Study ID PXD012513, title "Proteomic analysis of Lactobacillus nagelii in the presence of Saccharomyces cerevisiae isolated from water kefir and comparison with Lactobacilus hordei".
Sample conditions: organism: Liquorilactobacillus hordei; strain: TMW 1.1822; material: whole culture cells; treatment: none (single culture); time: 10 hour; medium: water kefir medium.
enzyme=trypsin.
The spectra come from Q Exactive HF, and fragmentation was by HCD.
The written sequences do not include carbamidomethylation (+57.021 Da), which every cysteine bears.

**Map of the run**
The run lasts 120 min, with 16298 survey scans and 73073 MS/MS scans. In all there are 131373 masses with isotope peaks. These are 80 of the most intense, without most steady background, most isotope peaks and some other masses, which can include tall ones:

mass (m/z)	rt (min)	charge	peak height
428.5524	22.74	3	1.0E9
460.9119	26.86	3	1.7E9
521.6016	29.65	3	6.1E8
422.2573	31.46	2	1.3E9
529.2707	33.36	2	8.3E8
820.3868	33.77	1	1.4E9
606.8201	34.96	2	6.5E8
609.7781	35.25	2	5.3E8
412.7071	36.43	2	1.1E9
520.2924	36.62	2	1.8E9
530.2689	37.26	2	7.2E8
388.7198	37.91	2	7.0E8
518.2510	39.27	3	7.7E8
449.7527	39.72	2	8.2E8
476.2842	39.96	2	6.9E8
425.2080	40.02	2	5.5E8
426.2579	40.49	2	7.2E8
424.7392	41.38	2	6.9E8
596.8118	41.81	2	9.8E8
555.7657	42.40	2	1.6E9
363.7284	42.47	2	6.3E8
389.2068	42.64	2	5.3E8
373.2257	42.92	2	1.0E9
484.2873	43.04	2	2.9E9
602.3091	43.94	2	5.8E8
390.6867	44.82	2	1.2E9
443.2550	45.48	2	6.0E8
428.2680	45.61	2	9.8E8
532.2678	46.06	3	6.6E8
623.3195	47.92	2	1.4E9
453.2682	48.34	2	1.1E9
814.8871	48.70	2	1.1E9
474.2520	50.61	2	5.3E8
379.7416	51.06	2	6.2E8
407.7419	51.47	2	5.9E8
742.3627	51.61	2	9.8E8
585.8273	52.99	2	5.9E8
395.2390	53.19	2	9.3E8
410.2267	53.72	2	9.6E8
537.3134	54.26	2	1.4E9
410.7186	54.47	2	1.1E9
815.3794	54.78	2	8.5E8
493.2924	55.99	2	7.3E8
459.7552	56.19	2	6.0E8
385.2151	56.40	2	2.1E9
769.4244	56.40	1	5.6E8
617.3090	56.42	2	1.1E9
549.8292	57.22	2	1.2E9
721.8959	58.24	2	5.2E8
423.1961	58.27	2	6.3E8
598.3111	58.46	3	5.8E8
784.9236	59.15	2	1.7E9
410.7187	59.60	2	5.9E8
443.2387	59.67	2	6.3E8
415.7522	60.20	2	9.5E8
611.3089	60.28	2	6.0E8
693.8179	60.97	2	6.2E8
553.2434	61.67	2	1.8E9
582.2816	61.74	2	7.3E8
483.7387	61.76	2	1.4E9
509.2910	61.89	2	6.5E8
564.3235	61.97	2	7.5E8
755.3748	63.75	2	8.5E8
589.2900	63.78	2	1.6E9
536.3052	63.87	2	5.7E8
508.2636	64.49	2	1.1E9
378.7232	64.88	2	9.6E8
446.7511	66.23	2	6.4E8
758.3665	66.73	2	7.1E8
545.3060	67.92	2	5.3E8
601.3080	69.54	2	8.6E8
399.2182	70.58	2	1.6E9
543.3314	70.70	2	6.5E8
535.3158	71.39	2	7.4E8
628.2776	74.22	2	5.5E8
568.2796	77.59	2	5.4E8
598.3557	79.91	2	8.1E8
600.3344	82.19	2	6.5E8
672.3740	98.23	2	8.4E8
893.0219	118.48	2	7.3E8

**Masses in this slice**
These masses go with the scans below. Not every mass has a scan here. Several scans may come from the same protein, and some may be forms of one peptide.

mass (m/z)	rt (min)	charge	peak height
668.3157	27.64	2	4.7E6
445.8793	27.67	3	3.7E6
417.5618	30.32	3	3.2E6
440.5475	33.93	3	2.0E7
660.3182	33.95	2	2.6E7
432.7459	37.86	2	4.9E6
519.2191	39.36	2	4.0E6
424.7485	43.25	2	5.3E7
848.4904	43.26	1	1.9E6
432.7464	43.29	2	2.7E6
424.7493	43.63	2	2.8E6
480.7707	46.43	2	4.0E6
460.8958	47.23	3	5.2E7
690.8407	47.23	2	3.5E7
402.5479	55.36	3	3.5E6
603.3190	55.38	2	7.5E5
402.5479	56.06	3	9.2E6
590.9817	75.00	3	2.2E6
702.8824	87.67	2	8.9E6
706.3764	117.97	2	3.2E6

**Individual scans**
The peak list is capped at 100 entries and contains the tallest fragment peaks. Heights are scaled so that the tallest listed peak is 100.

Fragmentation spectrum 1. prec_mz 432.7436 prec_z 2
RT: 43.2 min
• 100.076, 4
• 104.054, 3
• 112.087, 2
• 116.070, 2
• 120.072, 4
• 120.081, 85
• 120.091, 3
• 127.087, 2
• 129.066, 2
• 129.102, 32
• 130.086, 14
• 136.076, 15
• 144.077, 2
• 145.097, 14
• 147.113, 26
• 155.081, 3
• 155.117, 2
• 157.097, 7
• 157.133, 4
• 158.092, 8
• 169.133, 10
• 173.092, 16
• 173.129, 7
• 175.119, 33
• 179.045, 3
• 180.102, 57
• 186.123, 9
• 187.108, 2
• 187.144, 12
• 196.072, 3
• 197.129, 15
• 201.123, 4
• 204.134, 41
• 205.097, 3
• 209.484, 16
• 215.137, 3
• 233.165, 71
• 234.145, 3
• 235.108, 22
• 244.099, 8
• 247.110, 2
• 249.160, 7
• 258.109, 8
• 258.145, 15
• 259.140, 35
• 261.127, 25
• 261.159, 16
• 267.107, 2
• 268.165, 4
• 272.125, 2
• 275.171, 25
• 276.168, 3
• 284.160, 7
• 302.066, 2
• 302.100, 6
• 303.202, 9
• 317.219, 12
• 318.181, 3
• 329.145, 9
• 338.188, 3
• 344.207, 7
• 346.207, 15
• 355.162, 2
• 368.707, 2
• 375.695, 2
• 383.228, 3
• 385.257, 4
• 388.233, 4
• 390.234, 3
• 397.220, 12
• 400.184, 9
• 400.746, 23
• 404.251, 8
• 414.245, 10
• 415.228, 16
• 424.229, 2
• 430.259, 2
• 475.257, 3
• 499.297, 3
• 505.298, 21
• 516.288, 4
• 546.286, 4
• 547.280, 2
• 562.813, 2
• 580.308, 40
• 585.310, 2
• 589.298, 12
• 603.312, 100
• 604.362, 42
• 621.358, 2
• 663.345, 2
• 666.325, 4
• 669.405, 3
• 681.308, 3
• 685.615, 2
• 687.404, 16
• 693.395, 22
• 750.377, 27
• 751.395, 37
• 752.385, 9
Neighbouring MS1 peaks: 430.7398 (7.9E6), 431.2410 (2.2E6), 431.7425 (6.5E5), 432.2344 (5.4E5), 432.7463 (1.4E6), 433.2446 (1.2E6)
Possible peptides:
#1 IM[Oxidation]VTTVGK [90%]
Ions assigned:
m/z 147.11: y1
m/z 204.13: y2
m/z 303.20: y3
m/z 404.25: y4
m/z 505.30: y5
m/z 604.36: y6
m/z 751.40: y7
m/z 261.13: b2
m/z 129.10: y1-18
m/z 130.09: y1-17
m/z 186.12: y2-18
m/z 187.11: y2-17
m/z 687.40: y7-64
m/z 197.13: b2-64
m/z 400.75: p-64^2
m/z 424.23: p-17^2
m/z 104.05: immonium M

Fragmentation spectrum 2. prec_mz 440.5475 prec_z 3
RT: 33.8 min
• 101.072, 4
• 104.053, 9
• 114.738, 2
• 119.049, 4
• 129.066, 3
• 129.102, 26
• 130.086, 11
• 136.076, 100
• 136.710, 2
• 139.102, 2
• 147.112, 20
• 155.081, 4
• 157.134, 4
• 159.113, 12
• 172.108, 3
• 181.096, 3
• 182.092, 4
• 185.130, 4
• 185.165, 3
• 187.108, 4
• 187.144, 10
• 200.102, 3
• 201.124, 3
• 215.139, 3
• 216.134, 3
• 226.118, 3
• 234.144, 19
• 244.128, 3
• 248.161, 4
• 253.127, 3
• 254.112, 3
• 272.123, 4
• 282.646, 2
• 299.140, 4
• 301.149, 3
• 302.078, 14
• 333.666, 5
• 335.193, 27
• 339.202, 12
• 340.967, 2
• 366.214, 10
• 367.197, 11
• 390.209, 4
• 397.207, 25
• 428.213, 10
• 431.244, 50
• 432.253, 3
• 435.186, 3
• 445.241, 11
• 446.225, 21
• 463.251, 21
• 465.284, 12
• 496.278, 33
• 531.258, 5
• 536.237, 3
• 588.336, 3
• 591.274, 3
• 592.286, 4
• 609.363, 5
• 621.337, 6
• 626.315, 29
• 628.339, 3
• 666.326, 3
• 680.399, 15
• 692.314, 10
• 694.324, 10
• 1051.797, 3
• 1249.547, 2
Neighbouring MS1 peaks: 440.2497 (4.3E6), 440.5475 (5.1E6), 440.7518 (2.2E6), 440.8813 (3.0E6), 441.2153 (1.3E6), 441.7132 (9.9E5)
Possible peptides:
#1 MKDVGYYQSTK [99%]
Ions assigned:
m/z 147.11: y1
m/z 248.16: y2
m/z 335.19: y3
m/z 463.25: y4
m/z 626.32: y5
m/z 531.26: b5
m/z 694.32: b6
m/z 129.10: y1-18
m/z 130.09: y1-17
m/z 445.24: y4-18
m/z 446.23: y4-17
m/z 666.33: a6
m/z 272.12: DVG internal
m/z 435.19: DVGY internal
m/z 101.07: immonium Q
m/z 104.05: immonium M
m/z 136.08: immonium Y

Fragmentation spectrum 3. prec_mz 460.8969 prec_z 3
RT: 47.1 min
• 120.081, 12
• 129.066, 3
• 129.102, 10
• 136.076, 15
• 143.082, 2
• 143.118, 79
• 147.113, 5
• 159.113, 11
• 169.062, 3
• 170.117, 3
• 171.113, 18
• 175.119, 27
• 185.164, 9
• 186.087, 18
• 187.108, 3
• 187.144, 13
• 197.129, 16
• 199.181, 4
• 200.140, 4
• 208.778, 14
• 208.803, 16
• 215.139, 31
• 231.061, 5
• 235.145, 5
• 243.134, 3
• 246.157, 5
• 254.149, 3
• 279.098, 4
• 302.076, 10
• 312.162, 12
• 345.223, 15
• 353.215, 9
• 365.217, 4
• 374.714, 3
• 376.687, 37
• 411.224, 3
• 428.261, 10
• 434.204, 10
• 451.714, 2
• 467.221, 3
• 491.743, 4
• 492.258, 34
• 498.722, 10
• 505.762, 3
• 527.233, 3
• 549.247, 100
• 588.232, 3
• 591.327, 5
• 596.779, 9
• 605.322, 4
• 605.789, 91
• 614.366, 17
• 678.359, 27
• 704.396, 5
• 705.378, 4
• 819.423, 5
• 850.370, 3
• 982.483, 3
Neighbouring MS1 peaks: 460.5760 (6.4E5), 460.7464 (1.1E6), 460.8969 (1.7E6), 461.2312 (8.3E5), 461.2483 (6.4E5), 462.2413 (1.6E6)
Possible peptides:
#1 GLITEDERYER [99%]
Ions assigned:
m/z 175.12: y1
m/z 467.22: y3
m/z 312.16: y4^2
m/z 376.69: y5^2
m/z 434.20: y6^2
m/z 498.72: y7^2
m/z 549.25: y8^2
m/z 605.79: y9^2
m/z 171.11: b2
m/z 605.32: y4-18
m/z 850.37: y6-17
m/z 596.78: y9-18^2
m/z 143.12: a2
m/z 187.14: IT-28 internal
m/z 197.13: IT-18 internal
m/z 215.14: IT internal
m/z 136.08: immonium Y

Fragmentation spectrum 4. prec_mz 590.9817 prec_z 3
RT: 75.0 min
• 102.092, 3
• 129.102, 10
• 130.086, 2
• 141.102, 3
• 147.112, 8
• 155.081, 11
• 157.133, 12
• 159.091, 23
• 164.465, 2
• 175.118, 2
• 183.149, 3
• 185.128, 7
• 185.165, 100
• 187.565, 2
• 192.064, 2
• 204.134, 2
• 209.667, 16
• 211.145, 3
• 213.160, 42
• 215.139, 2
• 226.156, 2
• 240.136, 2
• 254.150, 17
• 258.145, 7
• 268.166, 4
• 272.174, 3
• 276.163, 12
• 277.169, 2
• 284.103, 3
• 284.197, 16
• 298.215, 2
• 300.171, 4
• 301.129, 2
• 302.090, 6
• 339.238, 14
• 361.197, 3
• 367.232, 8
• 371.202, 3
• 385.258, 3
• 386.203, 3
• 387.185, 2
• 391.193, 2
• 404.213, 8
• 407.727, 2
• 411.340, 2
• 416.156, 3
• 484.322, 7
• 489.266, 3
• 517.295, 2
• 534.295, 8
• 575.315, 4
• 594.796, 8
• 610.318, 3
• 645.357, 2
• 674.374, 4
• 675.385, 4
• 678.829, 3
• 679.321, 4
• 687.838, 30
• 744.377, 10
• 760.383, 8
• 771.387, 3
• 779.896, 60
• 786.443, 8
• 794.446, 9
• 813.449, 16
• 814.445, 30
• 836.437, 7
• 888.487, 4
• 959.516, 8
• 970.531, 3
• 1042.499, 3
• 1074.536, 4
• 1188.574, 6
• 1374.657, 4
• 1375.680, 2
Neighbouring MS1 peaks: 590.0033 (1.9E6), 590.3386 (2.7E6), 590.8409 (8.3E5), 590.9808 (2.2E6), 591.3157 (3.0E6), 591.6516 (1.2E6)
Possible peptides:
#1 VIAIWNDAKDQIQEK [99%]
Ions assigned:
m/z 147.11: y1
m/z 404.21: y3
m/z 517.30: y4
m/z 645.36: y5
m/z 760.38: y6
m/z 959.52: y8
m/z 1074.54: y9
m/z 1188.57: y10
m/z 594.80: y10^2
m/z 1374.66: y11
m/z 687.84: y11^2
m/z 744.38: y12^2
m/z 779.90: y13^2
m/z 836.44: y14^2
m/z 213.16: b2
m/z 284.20: b3
m/z 129.10: y1-18
m/z 130.09: y1-17
m/z 258.15: y2-18
m/z 386.20: y3-18
m/z 387.19: y3-17
m/z 678.83: y11-18^2
m/z 679.32: y11-17^2
m/z 771.39: y13-17^2
m/z 185.17: a2
m/z 157.13: IA-28 internal
m/z 185.13: IA internal
m/z 272.17: IW-28 internal
m/z 298.22: IAI internal
m/z 300.17: IW internal
m/z 301.13: WN internal
m/z 416.16: WND internal
m/z 159.09: immonium W

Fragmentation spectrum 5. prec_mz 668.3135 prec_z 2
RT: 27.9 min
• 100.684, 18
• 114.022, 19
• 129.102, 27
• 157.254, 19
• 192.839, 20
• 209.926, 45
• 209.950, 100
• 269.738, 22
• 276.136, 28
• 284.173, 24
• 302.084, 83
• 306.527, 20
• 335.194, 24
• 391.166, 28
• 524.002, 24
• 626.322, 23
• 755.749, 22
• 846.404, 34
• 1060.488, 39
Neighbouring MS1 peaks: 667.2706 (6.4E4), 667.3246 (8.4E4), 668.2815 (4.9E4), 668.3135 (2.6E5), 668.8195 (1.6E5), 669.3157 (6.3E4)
Possible peptides:
#1 M[Oxidation]KDVGYYQSTK [99%]
Ions assigned:
m/z 335.19: y3
m/z 626.32: y5
m/z 846.40: y7
m/z 1060.49: y9
m/z 276.14: b2
m/z 391.17: b3
m/z 129.10: y1-18

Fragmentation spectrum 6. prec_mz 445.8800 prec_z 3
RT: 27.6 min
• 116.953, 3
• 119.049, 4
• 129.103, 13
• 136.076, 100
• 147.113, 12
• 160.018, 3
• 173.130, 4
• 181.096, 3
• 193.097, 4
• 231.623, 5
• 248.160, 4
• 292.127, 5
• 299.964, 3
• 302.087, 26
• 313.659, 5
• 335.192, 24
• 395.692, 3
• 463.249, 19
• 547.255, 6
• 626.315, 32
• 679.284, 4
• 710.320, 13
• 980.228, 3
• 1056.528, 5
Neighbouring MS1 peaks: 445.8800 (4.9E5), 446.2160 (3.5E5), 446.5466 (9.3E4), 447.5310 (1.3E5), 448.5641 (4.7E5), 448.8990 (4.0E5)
Relative to scan 2, this peptide measures about 16.00 Da heavier. Shared peaks include scan 2's y1, y2, y3, y4 and y5. Moved by the same mass: scan 2's b5 to 547.26, b6 to 710.32.
Possible peptides:
#1 M[Oxidation]KDVGYYQSTK [99%]
Ions assigned:
m/z 147.11: y1
m/z 248.16: y2
m/z 335.19: y3
m/z 463.25: y4
m/z 626.32: y5
m/z 313.66: y5^2
m/z 547.26: b5
m/z 710.32: b6
m/z 129.10: y1-18
m/z 292.13: YQ internal
m/z 136.08: immonium Y

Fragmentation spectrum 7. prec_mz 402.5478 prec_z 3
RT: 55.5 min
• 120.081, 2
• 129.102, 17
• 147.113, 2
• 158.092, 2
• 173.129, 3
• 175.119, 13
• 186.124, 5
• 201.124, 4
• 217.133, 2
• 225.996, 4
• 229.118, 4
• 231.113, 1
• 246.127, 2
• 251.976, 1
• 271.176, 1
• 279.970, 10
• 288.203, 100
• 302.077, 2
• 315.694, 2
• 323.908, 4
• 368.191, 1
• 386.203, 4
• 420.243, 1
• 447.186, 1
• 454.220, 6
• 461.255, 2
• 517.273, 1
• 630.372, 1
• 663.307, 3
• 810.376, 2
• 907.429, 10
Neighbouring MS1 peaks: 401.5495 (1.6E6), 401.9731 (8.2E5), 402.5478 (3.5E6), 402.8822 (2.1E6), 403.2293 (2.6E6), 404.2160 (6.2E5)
Possible peptides:
#1 IGKPFSDWQK [90%]
Ions assigned:
m/z 147.11: y1
m/z 461.26: y3
m/z 663.31: y5
m/z 810.38: y6
m/z 907.43: y7
m/z 454.22: y7^2
m/z 630.37: b6
m/z 129.10: y1-18
m/z 120.08: immonium F

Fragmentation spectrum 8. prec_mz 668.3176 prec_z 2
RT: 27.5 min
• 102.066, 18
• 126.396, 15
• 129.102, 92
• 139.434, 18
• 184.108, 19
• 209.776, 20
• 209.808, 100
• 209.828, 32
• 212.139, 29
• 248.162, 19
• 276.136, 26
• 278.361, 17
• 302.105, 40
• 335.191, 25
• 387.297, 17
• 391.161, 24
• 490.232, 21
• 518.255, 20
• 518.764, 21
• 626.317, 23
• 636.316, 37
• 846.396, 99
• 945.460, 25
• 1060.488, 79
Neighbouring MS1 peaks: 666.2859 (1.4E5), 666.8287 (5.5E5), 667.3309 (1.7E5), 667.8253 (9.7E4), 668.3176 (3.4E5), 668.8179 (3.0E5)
Same neutral mass as scan 6, at another charge and at about the same time. Recurring here: that scan's y2, y3 and y5.
Possible peptides:
#1 M[Oxidation]KDVGYYQSTK [99%]
Ions assigned:
m/z 248.16: y2
m/z 335.19: y3
m/z 626.32: y5
m/z 846.40: y7
m/z 945.46: y8
m/z 1060.49: y9
m/z 276.14: b2
m/z 391.16: b3
m/z 490.23: b4
m/z 129.10: y1-18
m/z 212.14: b2-64
m/z 636.32: p-64^2

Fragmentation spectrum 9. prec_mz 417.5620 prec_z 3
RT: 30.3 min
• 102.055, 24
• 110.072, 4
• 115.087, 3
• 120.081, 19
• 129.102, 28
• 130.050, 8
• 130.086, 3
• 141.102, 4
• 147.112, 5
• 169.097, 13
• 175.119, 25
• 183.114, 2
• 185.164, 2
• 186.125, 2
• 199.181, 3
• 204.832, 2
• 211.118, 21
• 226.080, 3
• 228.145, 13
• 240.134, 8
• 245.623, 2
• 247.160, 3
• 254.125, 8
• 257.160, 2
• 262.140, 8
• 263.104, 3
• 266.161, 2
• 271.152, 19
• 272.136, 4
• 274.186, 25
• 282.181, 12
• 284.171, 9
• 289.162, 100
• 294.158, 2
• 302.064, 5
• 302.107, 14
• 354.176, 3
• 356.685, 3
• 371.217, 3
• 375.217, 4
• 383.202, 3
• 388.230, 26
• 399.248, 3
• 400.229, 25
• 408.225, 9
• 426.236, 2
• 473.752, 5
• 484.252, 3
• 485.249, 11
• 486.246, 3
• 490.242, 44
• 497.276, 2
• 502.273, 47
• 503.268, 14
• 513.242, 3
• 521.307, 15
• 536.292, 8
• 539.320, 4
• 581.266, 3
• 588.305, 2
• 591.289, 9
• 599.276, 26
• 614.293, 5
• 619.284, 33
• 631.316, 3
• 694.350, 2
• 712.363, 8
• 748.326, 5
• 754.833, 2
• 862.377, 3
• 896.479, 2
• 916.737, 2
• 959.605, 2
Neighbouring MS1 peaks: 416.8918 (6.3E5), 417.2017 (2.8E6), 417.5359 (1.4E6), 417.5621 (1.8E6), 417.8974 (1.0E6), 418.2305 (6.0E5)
Possible peptides:
#1 EKPAIIDEAHK [99%]
Ions assigned:
m/z 147.11: y1
m/z 284.17: y2
m/z 484.25: y4
m/z 599.28: y5
m/z 712.36: y6
m/z 356.69: y6^2
m/z 497.28: y9^2
m/z 426.24: b4
m/z 539.32: b5
m/z 896.48: b8
m/z 129.10: y1-18
m/z 130.09: y1-17
m/z 266.16: y2-18
m/z 581.27: y5-18
m/z 694.35: y6-18
m/z 240.13: b2-18
m/z 169.10: b3-18^2
m/z 408.23: b4-18
m/z 521.31: b5-18
m/z 375.22: b7-18^2
m/z 102.06: a1
m/z 282.18: PAI internal
m/z 110.07: immonium H
Probable second peptide in the scan: ARFDEENNVR [z=3] - y1 175.12, b2 228.15, y2 274.19, y3 388.23, b4 490.24, y4 502.27, b5 619.28, y5 631.32, b6 748.33

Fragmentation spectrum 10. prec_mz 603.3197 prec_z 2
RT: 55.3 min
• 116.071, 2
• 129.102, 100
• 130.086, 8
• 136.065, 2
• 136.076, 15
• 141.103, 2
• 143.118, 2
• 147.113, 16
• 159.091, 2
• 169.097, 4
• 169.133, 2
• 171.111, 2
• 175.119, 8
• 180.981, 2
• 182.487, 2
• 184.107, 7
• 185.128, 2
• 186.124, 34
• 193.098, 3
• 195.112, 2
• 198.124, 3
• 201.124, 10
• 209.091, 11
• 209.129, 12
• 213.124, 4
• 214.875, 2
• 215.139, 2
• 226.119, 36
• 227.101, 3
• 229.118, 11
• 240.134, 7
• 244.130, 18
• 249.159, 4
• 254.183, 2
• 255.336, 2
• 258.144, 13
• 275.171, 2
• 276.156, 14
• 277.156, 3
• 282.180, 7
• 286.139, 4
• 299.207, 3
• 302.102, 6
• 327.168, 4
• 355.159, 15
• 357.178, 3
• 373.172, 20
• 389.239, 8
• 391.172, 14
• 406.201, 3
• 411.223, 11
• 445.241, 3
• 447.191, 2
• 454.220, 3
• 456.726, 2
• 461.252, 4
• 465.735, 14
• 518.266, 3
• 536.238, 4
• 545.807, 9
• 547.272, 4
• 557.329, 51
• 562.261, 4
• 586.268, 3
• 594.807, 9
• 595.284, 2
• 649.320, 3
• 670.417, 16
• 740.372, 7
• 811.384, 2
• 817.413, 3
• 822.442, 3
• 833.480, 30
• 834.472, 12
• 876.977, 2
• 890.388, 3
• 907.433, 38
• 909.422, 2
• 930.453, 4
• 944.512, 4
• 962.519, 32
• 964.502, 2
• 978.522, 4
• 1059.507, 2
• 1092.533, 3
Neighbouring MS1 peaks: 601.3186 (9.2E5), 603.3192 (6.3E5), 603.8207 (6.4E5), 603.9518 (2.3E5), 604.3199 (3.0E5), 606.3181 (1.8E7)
The same neutral mass as scan 7, at another charge and at about the same time. The peaks in common include that scan's y1, y3, y7 and y7^2.
Possible peptides:
#1 IGKPFSDWQK [99%]
Ions assigned:
m/z 147.11: y1
m/z 275.17: y2
m/z 461.25: y3
m/z 907.43: y7
m/z 454.22: y7^2
m/z 518.27: y8^2
m/z 1092.53: y9
m/z 171.11: b2
m/z 299.21: b3
m/z 1059.51: b9
m/z 129.10: y1-18
m/z 130.09: y1-17
m/z 258.14: y2-17
m/z 890.39: y7-17
m/z 282.18: b3-17
m/z 143.12: a2
m/z 594.81: p-17^2
m/z 159.09: immonium W

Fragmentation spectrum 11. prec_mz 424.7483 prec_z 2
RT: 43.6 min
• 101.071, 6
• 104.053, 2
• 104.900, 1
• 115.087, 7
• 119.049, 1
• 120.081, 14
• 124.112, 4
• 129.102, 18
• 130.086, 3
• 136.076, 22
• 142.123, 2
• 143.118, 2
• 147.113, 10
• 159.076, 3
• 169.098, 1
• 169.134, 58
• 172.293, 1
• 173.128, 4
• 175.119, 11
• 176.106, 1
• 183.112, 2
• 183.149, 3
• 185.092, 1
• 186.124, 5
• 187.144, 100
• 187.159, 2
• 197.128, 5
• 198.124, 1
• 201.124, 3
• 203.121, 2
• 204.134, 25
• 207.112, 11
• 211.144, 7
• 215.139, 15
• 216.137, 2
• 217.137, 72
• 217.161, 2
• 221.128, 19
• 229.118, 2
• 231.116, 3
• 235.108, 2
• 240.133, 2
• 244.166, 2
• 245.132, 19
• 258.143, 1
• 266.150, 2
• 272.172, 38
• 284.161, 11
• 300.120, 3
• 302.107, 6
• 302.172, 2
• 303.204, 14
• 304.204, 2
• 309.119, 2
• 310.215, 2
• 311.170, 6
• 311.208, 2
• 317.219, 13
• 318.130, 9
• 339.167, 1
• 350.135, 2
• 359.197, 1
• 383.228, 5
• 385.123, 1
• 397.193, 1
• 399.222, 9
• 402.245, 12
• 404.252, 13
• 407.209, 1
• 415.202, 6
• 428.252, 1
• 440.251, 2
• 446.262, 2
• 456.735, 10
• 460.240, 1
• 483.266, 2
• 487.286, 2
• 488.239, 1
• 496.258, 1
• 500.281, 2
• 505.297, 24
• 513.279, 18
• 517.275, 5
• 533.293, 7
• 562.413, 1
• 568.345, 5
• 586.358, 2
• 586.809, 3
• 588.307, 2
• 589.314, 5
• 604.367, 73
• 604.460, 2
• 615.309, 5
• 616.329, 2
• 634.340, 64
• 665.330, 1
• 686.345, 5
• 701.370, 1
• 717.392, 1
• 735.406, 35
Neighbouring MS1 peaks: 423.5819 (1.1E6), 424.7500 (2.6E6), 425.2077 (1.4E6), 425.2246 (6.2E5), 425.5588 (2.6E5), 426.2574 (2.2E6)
Relative to scan 1, the neutral mass is about 15.99 Da lighter. Recurring here: that scan's y1, y2, y3, y4, y5 and y6. Shifted by that mass: scan 1's b2 to 245.13, y7 to 735.41.
Possible peptides:
#1 IMVTTVGK [99%]
Ions assigned:
m/z 147.11: y1
m/z 204.13: y2
m/z 303.20: y3
m/z 404.25: y4
m/z 505.30: y5
m/z 604.37: y6
m/z 735.41: y7
m/z 245.13: b2
m/z 129.10: y1-18
m/z 130.09: y1-17
m/z 186.12: y2-18
m/z 487.29: y5-18
m/z 586.36: y6-18
m/z 717.39: y7-18
m/z 217.14: a2
m/z 240.13: TVG-18 internal
m/z 258.14: TVG internal
m/z 284.16: VTT-18 internal
m/z 302.17: VTT internal
m/z 104.05: immonium M
Probable second peptide in the scan: AASKPIIADGGIR [z=3] - y1 175.12, y4 402.25, y5 517.28, b6 568.35, y6 588.31

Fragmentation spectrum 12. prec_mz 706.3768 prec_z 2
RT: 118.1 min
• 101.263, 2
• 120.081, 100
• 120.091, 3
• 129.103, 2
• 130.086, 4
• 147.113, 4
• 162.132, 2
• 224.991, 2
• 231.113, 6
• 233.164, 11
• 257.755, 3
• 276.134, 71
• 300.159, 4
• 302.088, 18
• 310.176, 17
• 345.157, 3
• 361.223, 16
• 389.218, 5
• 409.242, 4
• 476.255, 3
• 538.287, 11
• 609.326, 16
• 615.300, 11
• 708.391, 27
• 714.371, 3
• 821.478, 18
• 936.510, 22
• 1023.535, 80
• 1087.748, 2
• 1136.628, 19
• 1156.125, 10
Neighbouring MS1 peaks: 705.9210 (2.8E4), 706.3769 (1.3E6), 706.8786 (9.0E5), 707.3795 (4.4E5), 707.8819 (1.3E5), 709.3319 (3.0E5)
Possible peptides:
#1 AGFLSDIVAEVYK [99%]
Ions assigned:
m/z 147.11: y1
m/z 310.18: y2
m/z 409.24: y3
m/z 538.29: y4
m/z 609.33: y5
m/z 708.39: y6
m/z 821.48: y7
m/z 936.51: y8
m/z 1023.54: y9
m/z 1136.63: y10
m/z 276.13: b3
m/z 389.22: b4
m/z 476.26: b5
m/z 129.10: y1-18
m/z 130.09: y1-17
m/z 361.22: a4
m/z 120.08: immonium F

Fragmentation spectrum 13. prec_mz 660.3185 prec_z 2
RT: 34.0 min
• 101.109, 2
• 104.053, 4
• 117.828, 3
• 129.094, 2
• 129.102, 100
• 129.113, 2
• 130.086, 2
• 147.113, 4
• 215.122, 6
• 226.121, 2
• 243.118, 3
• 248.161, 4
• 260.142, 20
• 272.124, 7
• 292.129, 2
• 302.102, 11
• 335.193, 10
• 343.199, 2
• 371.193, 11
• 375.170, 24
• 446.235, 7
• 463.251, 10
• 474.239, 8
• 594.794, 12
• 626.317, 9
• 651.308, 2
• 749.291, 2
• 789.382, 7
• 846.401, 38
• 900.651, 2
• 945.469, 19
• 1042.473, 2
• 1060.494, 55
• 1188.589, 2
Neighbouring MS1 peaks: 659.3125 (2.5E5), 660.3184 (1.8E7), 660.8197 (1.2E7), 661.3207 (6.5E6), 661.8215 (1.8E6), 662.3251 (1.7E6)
Same neutral mass as scan 2, at another charge and at about the same time. The peaks in common include scan 2's y1, y2, y3, y4 and y5.
Possible peptides:
#1 MKDVGYYQSTK [99%]
Ions assigned:
m/z 147.11: y1
m/z 248.16: y2
m/z 335.19: y3
m/z 463.25: y4
m/z 626.32: y5
m/z 789.38: y6
m/z 846.40: y7
m/z 945.47: y8
m/z 1060.49: y9
m/z 1188.59: y10
m/z 594.79: y10^2
m/z 260.14: b2
m/z 375.17: b3
m/z 474.24: b4
m/z 129.10: y1-18
m/z 130.09: y1-17
m/z 1042.47: y9-18
m/z 243.12: b2-17
m/z 651.31: p-18^2
m/z 272.12: DVG internal
m/z 292.13: YQ internal
m/z 343.20: KDV internal
m/z 101.11: immonium K
m/z 104.05: immonium M

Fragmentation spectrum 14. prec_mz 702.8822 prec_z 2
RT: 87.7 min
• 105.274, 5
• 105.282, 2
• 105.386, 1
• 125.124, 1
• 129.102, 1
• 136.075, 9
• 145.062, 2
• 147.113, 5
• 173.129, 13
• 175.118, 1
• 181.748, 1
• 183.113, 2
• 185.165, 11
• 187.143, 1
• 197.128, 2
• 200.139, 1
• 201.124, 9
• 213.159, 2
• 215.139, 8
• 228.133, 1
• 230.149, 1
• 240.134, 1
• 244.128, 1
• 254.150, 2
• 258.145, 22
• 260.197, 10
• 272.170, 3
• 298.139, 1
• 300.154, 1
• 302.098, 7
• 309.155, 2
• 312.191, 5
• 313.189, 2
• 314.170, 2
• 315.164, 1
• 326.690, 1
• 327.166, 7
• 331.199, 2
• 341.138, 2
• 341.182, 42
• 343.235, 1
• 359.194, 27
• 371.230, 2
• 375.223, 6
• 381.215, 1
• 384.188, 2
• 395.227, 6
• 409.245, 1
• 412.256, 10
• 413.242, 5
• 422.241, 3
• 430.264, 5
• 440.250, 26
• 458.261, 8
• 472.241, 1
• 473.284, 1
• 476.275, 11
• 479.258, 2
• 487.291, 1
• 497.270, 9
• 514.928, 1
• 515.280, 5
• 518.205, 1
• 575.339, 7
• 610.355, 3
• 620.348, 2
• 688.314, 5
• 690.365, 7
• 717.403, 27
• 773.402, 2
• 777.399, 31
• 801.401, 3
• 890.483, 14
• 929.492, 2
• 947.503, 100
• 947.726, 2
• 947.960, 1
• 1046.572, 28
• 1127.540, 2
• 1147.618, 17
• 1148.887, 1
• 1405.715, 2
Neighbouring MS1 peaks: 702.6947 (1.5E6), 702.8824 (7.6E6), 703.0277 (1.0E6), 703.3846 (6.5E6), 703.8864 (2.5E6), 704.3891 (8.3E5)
Possible peptides:
#1 SGLTVGISDVTDLK [99%]
Ions assigned:
m/z 147.11: y1
m/z 260.20: y2
m/z 375.22: y3
m/z 476.28: y4
m/z 575.34: y5
m/z 690.37: y6
m/z 777.40: y7
m/z 890.48: y8
m/z 947.50: y9
m/z 1046.57: y10
m/z 1147.62: y11
m/z 145.06: b2
m/z 258.15: b3
m/z 359.19: b4
m/z 458.26: b5
m/z 515.28: b6
m/z 929.49: b10
m/z 129.10: y1-18
m/z 240.13: b3-18
m/z 341.18: b4-18
m/z 440.25: b5-18
m/z 497.27: b6-18
m/z 610.36: b7-18
m/z 230.15: a3
m/z 331.20: a4
m/z 430.26: a5
m/z 173.13: TV-28 internal
m/z 183.11: TV-18 internal
m/z 187.14: LT-28 internal
m/z 197.13: LT-18 internal
m/z 201.12: TV internal
m/z 215.14: LT internal
m/z 371.23: GLTV internal

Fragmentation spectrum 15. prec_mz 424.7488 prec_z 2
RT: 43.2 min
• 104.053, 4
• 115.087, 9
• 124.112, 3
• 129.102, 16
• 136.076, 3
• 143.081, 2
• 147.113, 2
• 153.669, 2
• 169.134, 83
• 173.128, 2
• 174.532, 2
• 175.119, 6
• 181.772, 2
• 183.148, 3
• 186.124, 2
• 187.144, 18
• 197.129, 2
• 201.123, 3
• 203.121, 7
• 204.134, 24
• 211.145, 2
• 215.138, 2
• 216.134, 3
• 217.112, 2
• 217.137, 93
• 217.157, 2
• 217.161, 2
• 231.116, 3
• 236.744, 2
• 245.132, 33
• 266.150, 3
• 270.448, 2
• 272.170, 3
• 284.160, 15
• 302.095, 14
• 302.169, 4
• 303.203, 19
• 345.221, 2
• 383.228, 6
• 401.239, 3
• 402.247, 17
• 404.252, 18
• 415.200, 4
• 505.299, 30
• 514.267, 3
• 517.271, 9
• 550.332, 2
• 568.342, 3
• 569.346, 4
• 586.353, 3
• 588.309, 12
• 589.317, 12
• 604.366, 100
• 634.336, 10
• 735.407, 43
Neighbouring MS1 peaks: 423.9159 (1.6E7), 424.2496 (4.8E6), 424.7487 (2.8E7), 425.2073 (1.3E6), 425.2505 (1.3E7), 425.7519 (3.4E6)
The same precursor as scan 11 and at about the same time. The peaks in common include scan 11's b2, y1, y2, y3, y4, y5, y6 and y7.
Possible peptides:
#1 IMVTTVGK [99%]
Ions assigned:
m/z 147.11: y1
m/z 204.13: y2
m/z 303.20: y3
m/z 404.25: y4
m/z 505.30: y5
m/z 604.37: y6
m/z 735.41: y7
m/z 245.13: b2
m/z 129.10: y1-18
m/z 186.12: y2-18
m/z 586.35: y6-18
m/z 217.14: a2
m/z 173.13: VT-28 internal
m/z 201.12: VT internal
m/z 203.12: MV-28 internal
m/z 231.12: MV internal
m/z 284.16: VTT-18 internal
m/z 302.17: VTT internal
m/z 401.24: VTTV internal
m/z 104.05: immonium M
Probable second peptide in the scan: AASKPIIADGGIR [z=3] - b2 143.08, y1 175.12, y4 402.25, y5 517.27, b6 568.34, y6 588.31

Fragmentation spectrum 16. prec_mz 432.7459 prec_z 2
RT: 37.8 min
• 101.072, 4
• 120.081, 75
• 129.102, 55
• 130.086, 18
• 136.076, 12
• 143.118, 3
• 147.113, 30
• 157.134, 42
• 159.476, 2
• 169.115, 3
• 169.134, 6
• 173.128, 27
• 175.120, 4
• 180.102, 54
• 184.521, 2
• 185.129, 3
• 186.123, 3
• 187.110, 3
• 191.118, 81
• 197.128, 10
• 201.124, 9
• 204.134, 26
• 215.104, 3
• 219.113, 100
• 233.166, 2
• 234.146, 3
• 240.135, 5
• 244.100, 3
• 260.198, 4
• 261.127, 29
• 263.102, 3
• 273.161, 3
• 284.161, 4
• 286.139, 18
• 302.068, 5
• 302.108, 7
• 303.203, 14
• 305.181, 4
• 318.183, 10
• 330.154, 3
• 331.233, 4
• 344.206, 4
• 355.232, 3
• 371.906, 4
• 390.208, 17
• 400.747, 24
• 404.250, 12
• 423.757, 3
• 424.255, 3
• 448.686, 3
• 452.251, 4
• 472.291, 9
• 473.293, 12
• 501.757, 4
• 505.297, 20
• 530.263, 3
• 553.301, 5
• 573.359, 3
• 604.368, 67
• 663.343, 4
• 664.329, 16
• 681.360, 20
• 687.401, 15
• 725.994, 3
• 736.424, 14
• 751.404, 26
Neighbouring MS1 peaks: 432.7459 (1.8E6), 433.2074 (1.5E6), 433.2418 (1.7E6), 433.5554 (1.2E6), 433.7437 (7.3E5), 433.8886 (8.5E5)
The same precursor as scan 1, but 5 min earlier. Recurring here: scan 1's b2, y1, y2, y3, y4, y5, y6 and y7.
Possible peptides:
#1 IM[Oxidation]VTTVGK [99%]
Ions assigned:
m/z 147.11: y1
m/z 204.13: y2
m/z 303.20: y3
m/z 404.25: y4
m/z 505.30: y5
m/z 604.37: y6
m/z 751.40: y7
m/z 261.13: b2
m/z 129.10: y1-18
m/z 130.09: y1-17
m/z 186.12: y2-18
m/z 187.11: y2-17
m/z 687.40: y7-64
m/z 197.13: b2-64
m/z 400.75: p-64^2
Probable second peptide in the scan: AIQTFASK [z=2] - b2 185.13, y2 234.15, y3 305.18, y4 452.25, y5 553.30, y6 681.36

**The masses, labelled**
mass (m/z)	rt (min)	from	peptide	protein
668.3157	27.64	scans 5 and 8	M[Oxidation]KDVGYYQSTK	rpoC
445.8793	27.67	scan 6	M[Oxidation]KDVGYYQSTK	rpoC
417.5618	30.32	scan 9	EKPAIIDEAHK	rpoC
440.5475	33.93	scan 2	MKDVGYYQSTK	rpoC
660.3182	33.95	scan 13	MKDVGYYQSTK	rpoC
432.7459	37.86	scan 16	IM[Oxidation]VTTVGK	rpoC
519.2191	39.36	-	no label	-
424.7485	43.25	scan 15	IMVTTVGK	rpoC
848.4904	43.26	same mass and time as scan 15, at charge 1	IMVTTVGK	rpoC
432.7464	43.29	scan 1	IM[Oxidation]VTTVGK	rpoC
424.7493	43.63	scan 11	IMVTTVGK	rpoC
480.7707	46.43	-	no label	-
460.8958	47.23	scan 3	GLITEDERYER	rpoC
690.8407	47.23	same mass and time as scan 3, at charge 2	GLITEDERYER	rpoC
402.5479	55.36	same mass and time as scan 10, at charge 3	IGKPFSDWQK	rpoC
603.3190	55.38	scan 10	IGKPFSDWQK	rpoC
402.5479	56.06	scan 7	IGKPFSDWQK	rpoC
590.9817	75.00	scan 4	VIAIWNDAKDQIQEK	rpoC
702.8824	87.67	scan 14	SGLTVGISDVTDLK	rpoC
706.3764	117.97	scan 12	AGFLSDIVAEVYK	rpoC

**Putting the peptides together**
- Scans 1, 2, 3, 4, 5, 6, 7, 8, 9, 10, 11, 12, 13, 14, 15 and 16: 8 peptides of DNA-directed RNA polymerase subunit beta' (rpoC, A0A3Q8CS41, Liquorilactobacillus hordei). These scans cover residues 547-556, 559-566, 619-631, 645-680 and 692-717 of its 1222 residues.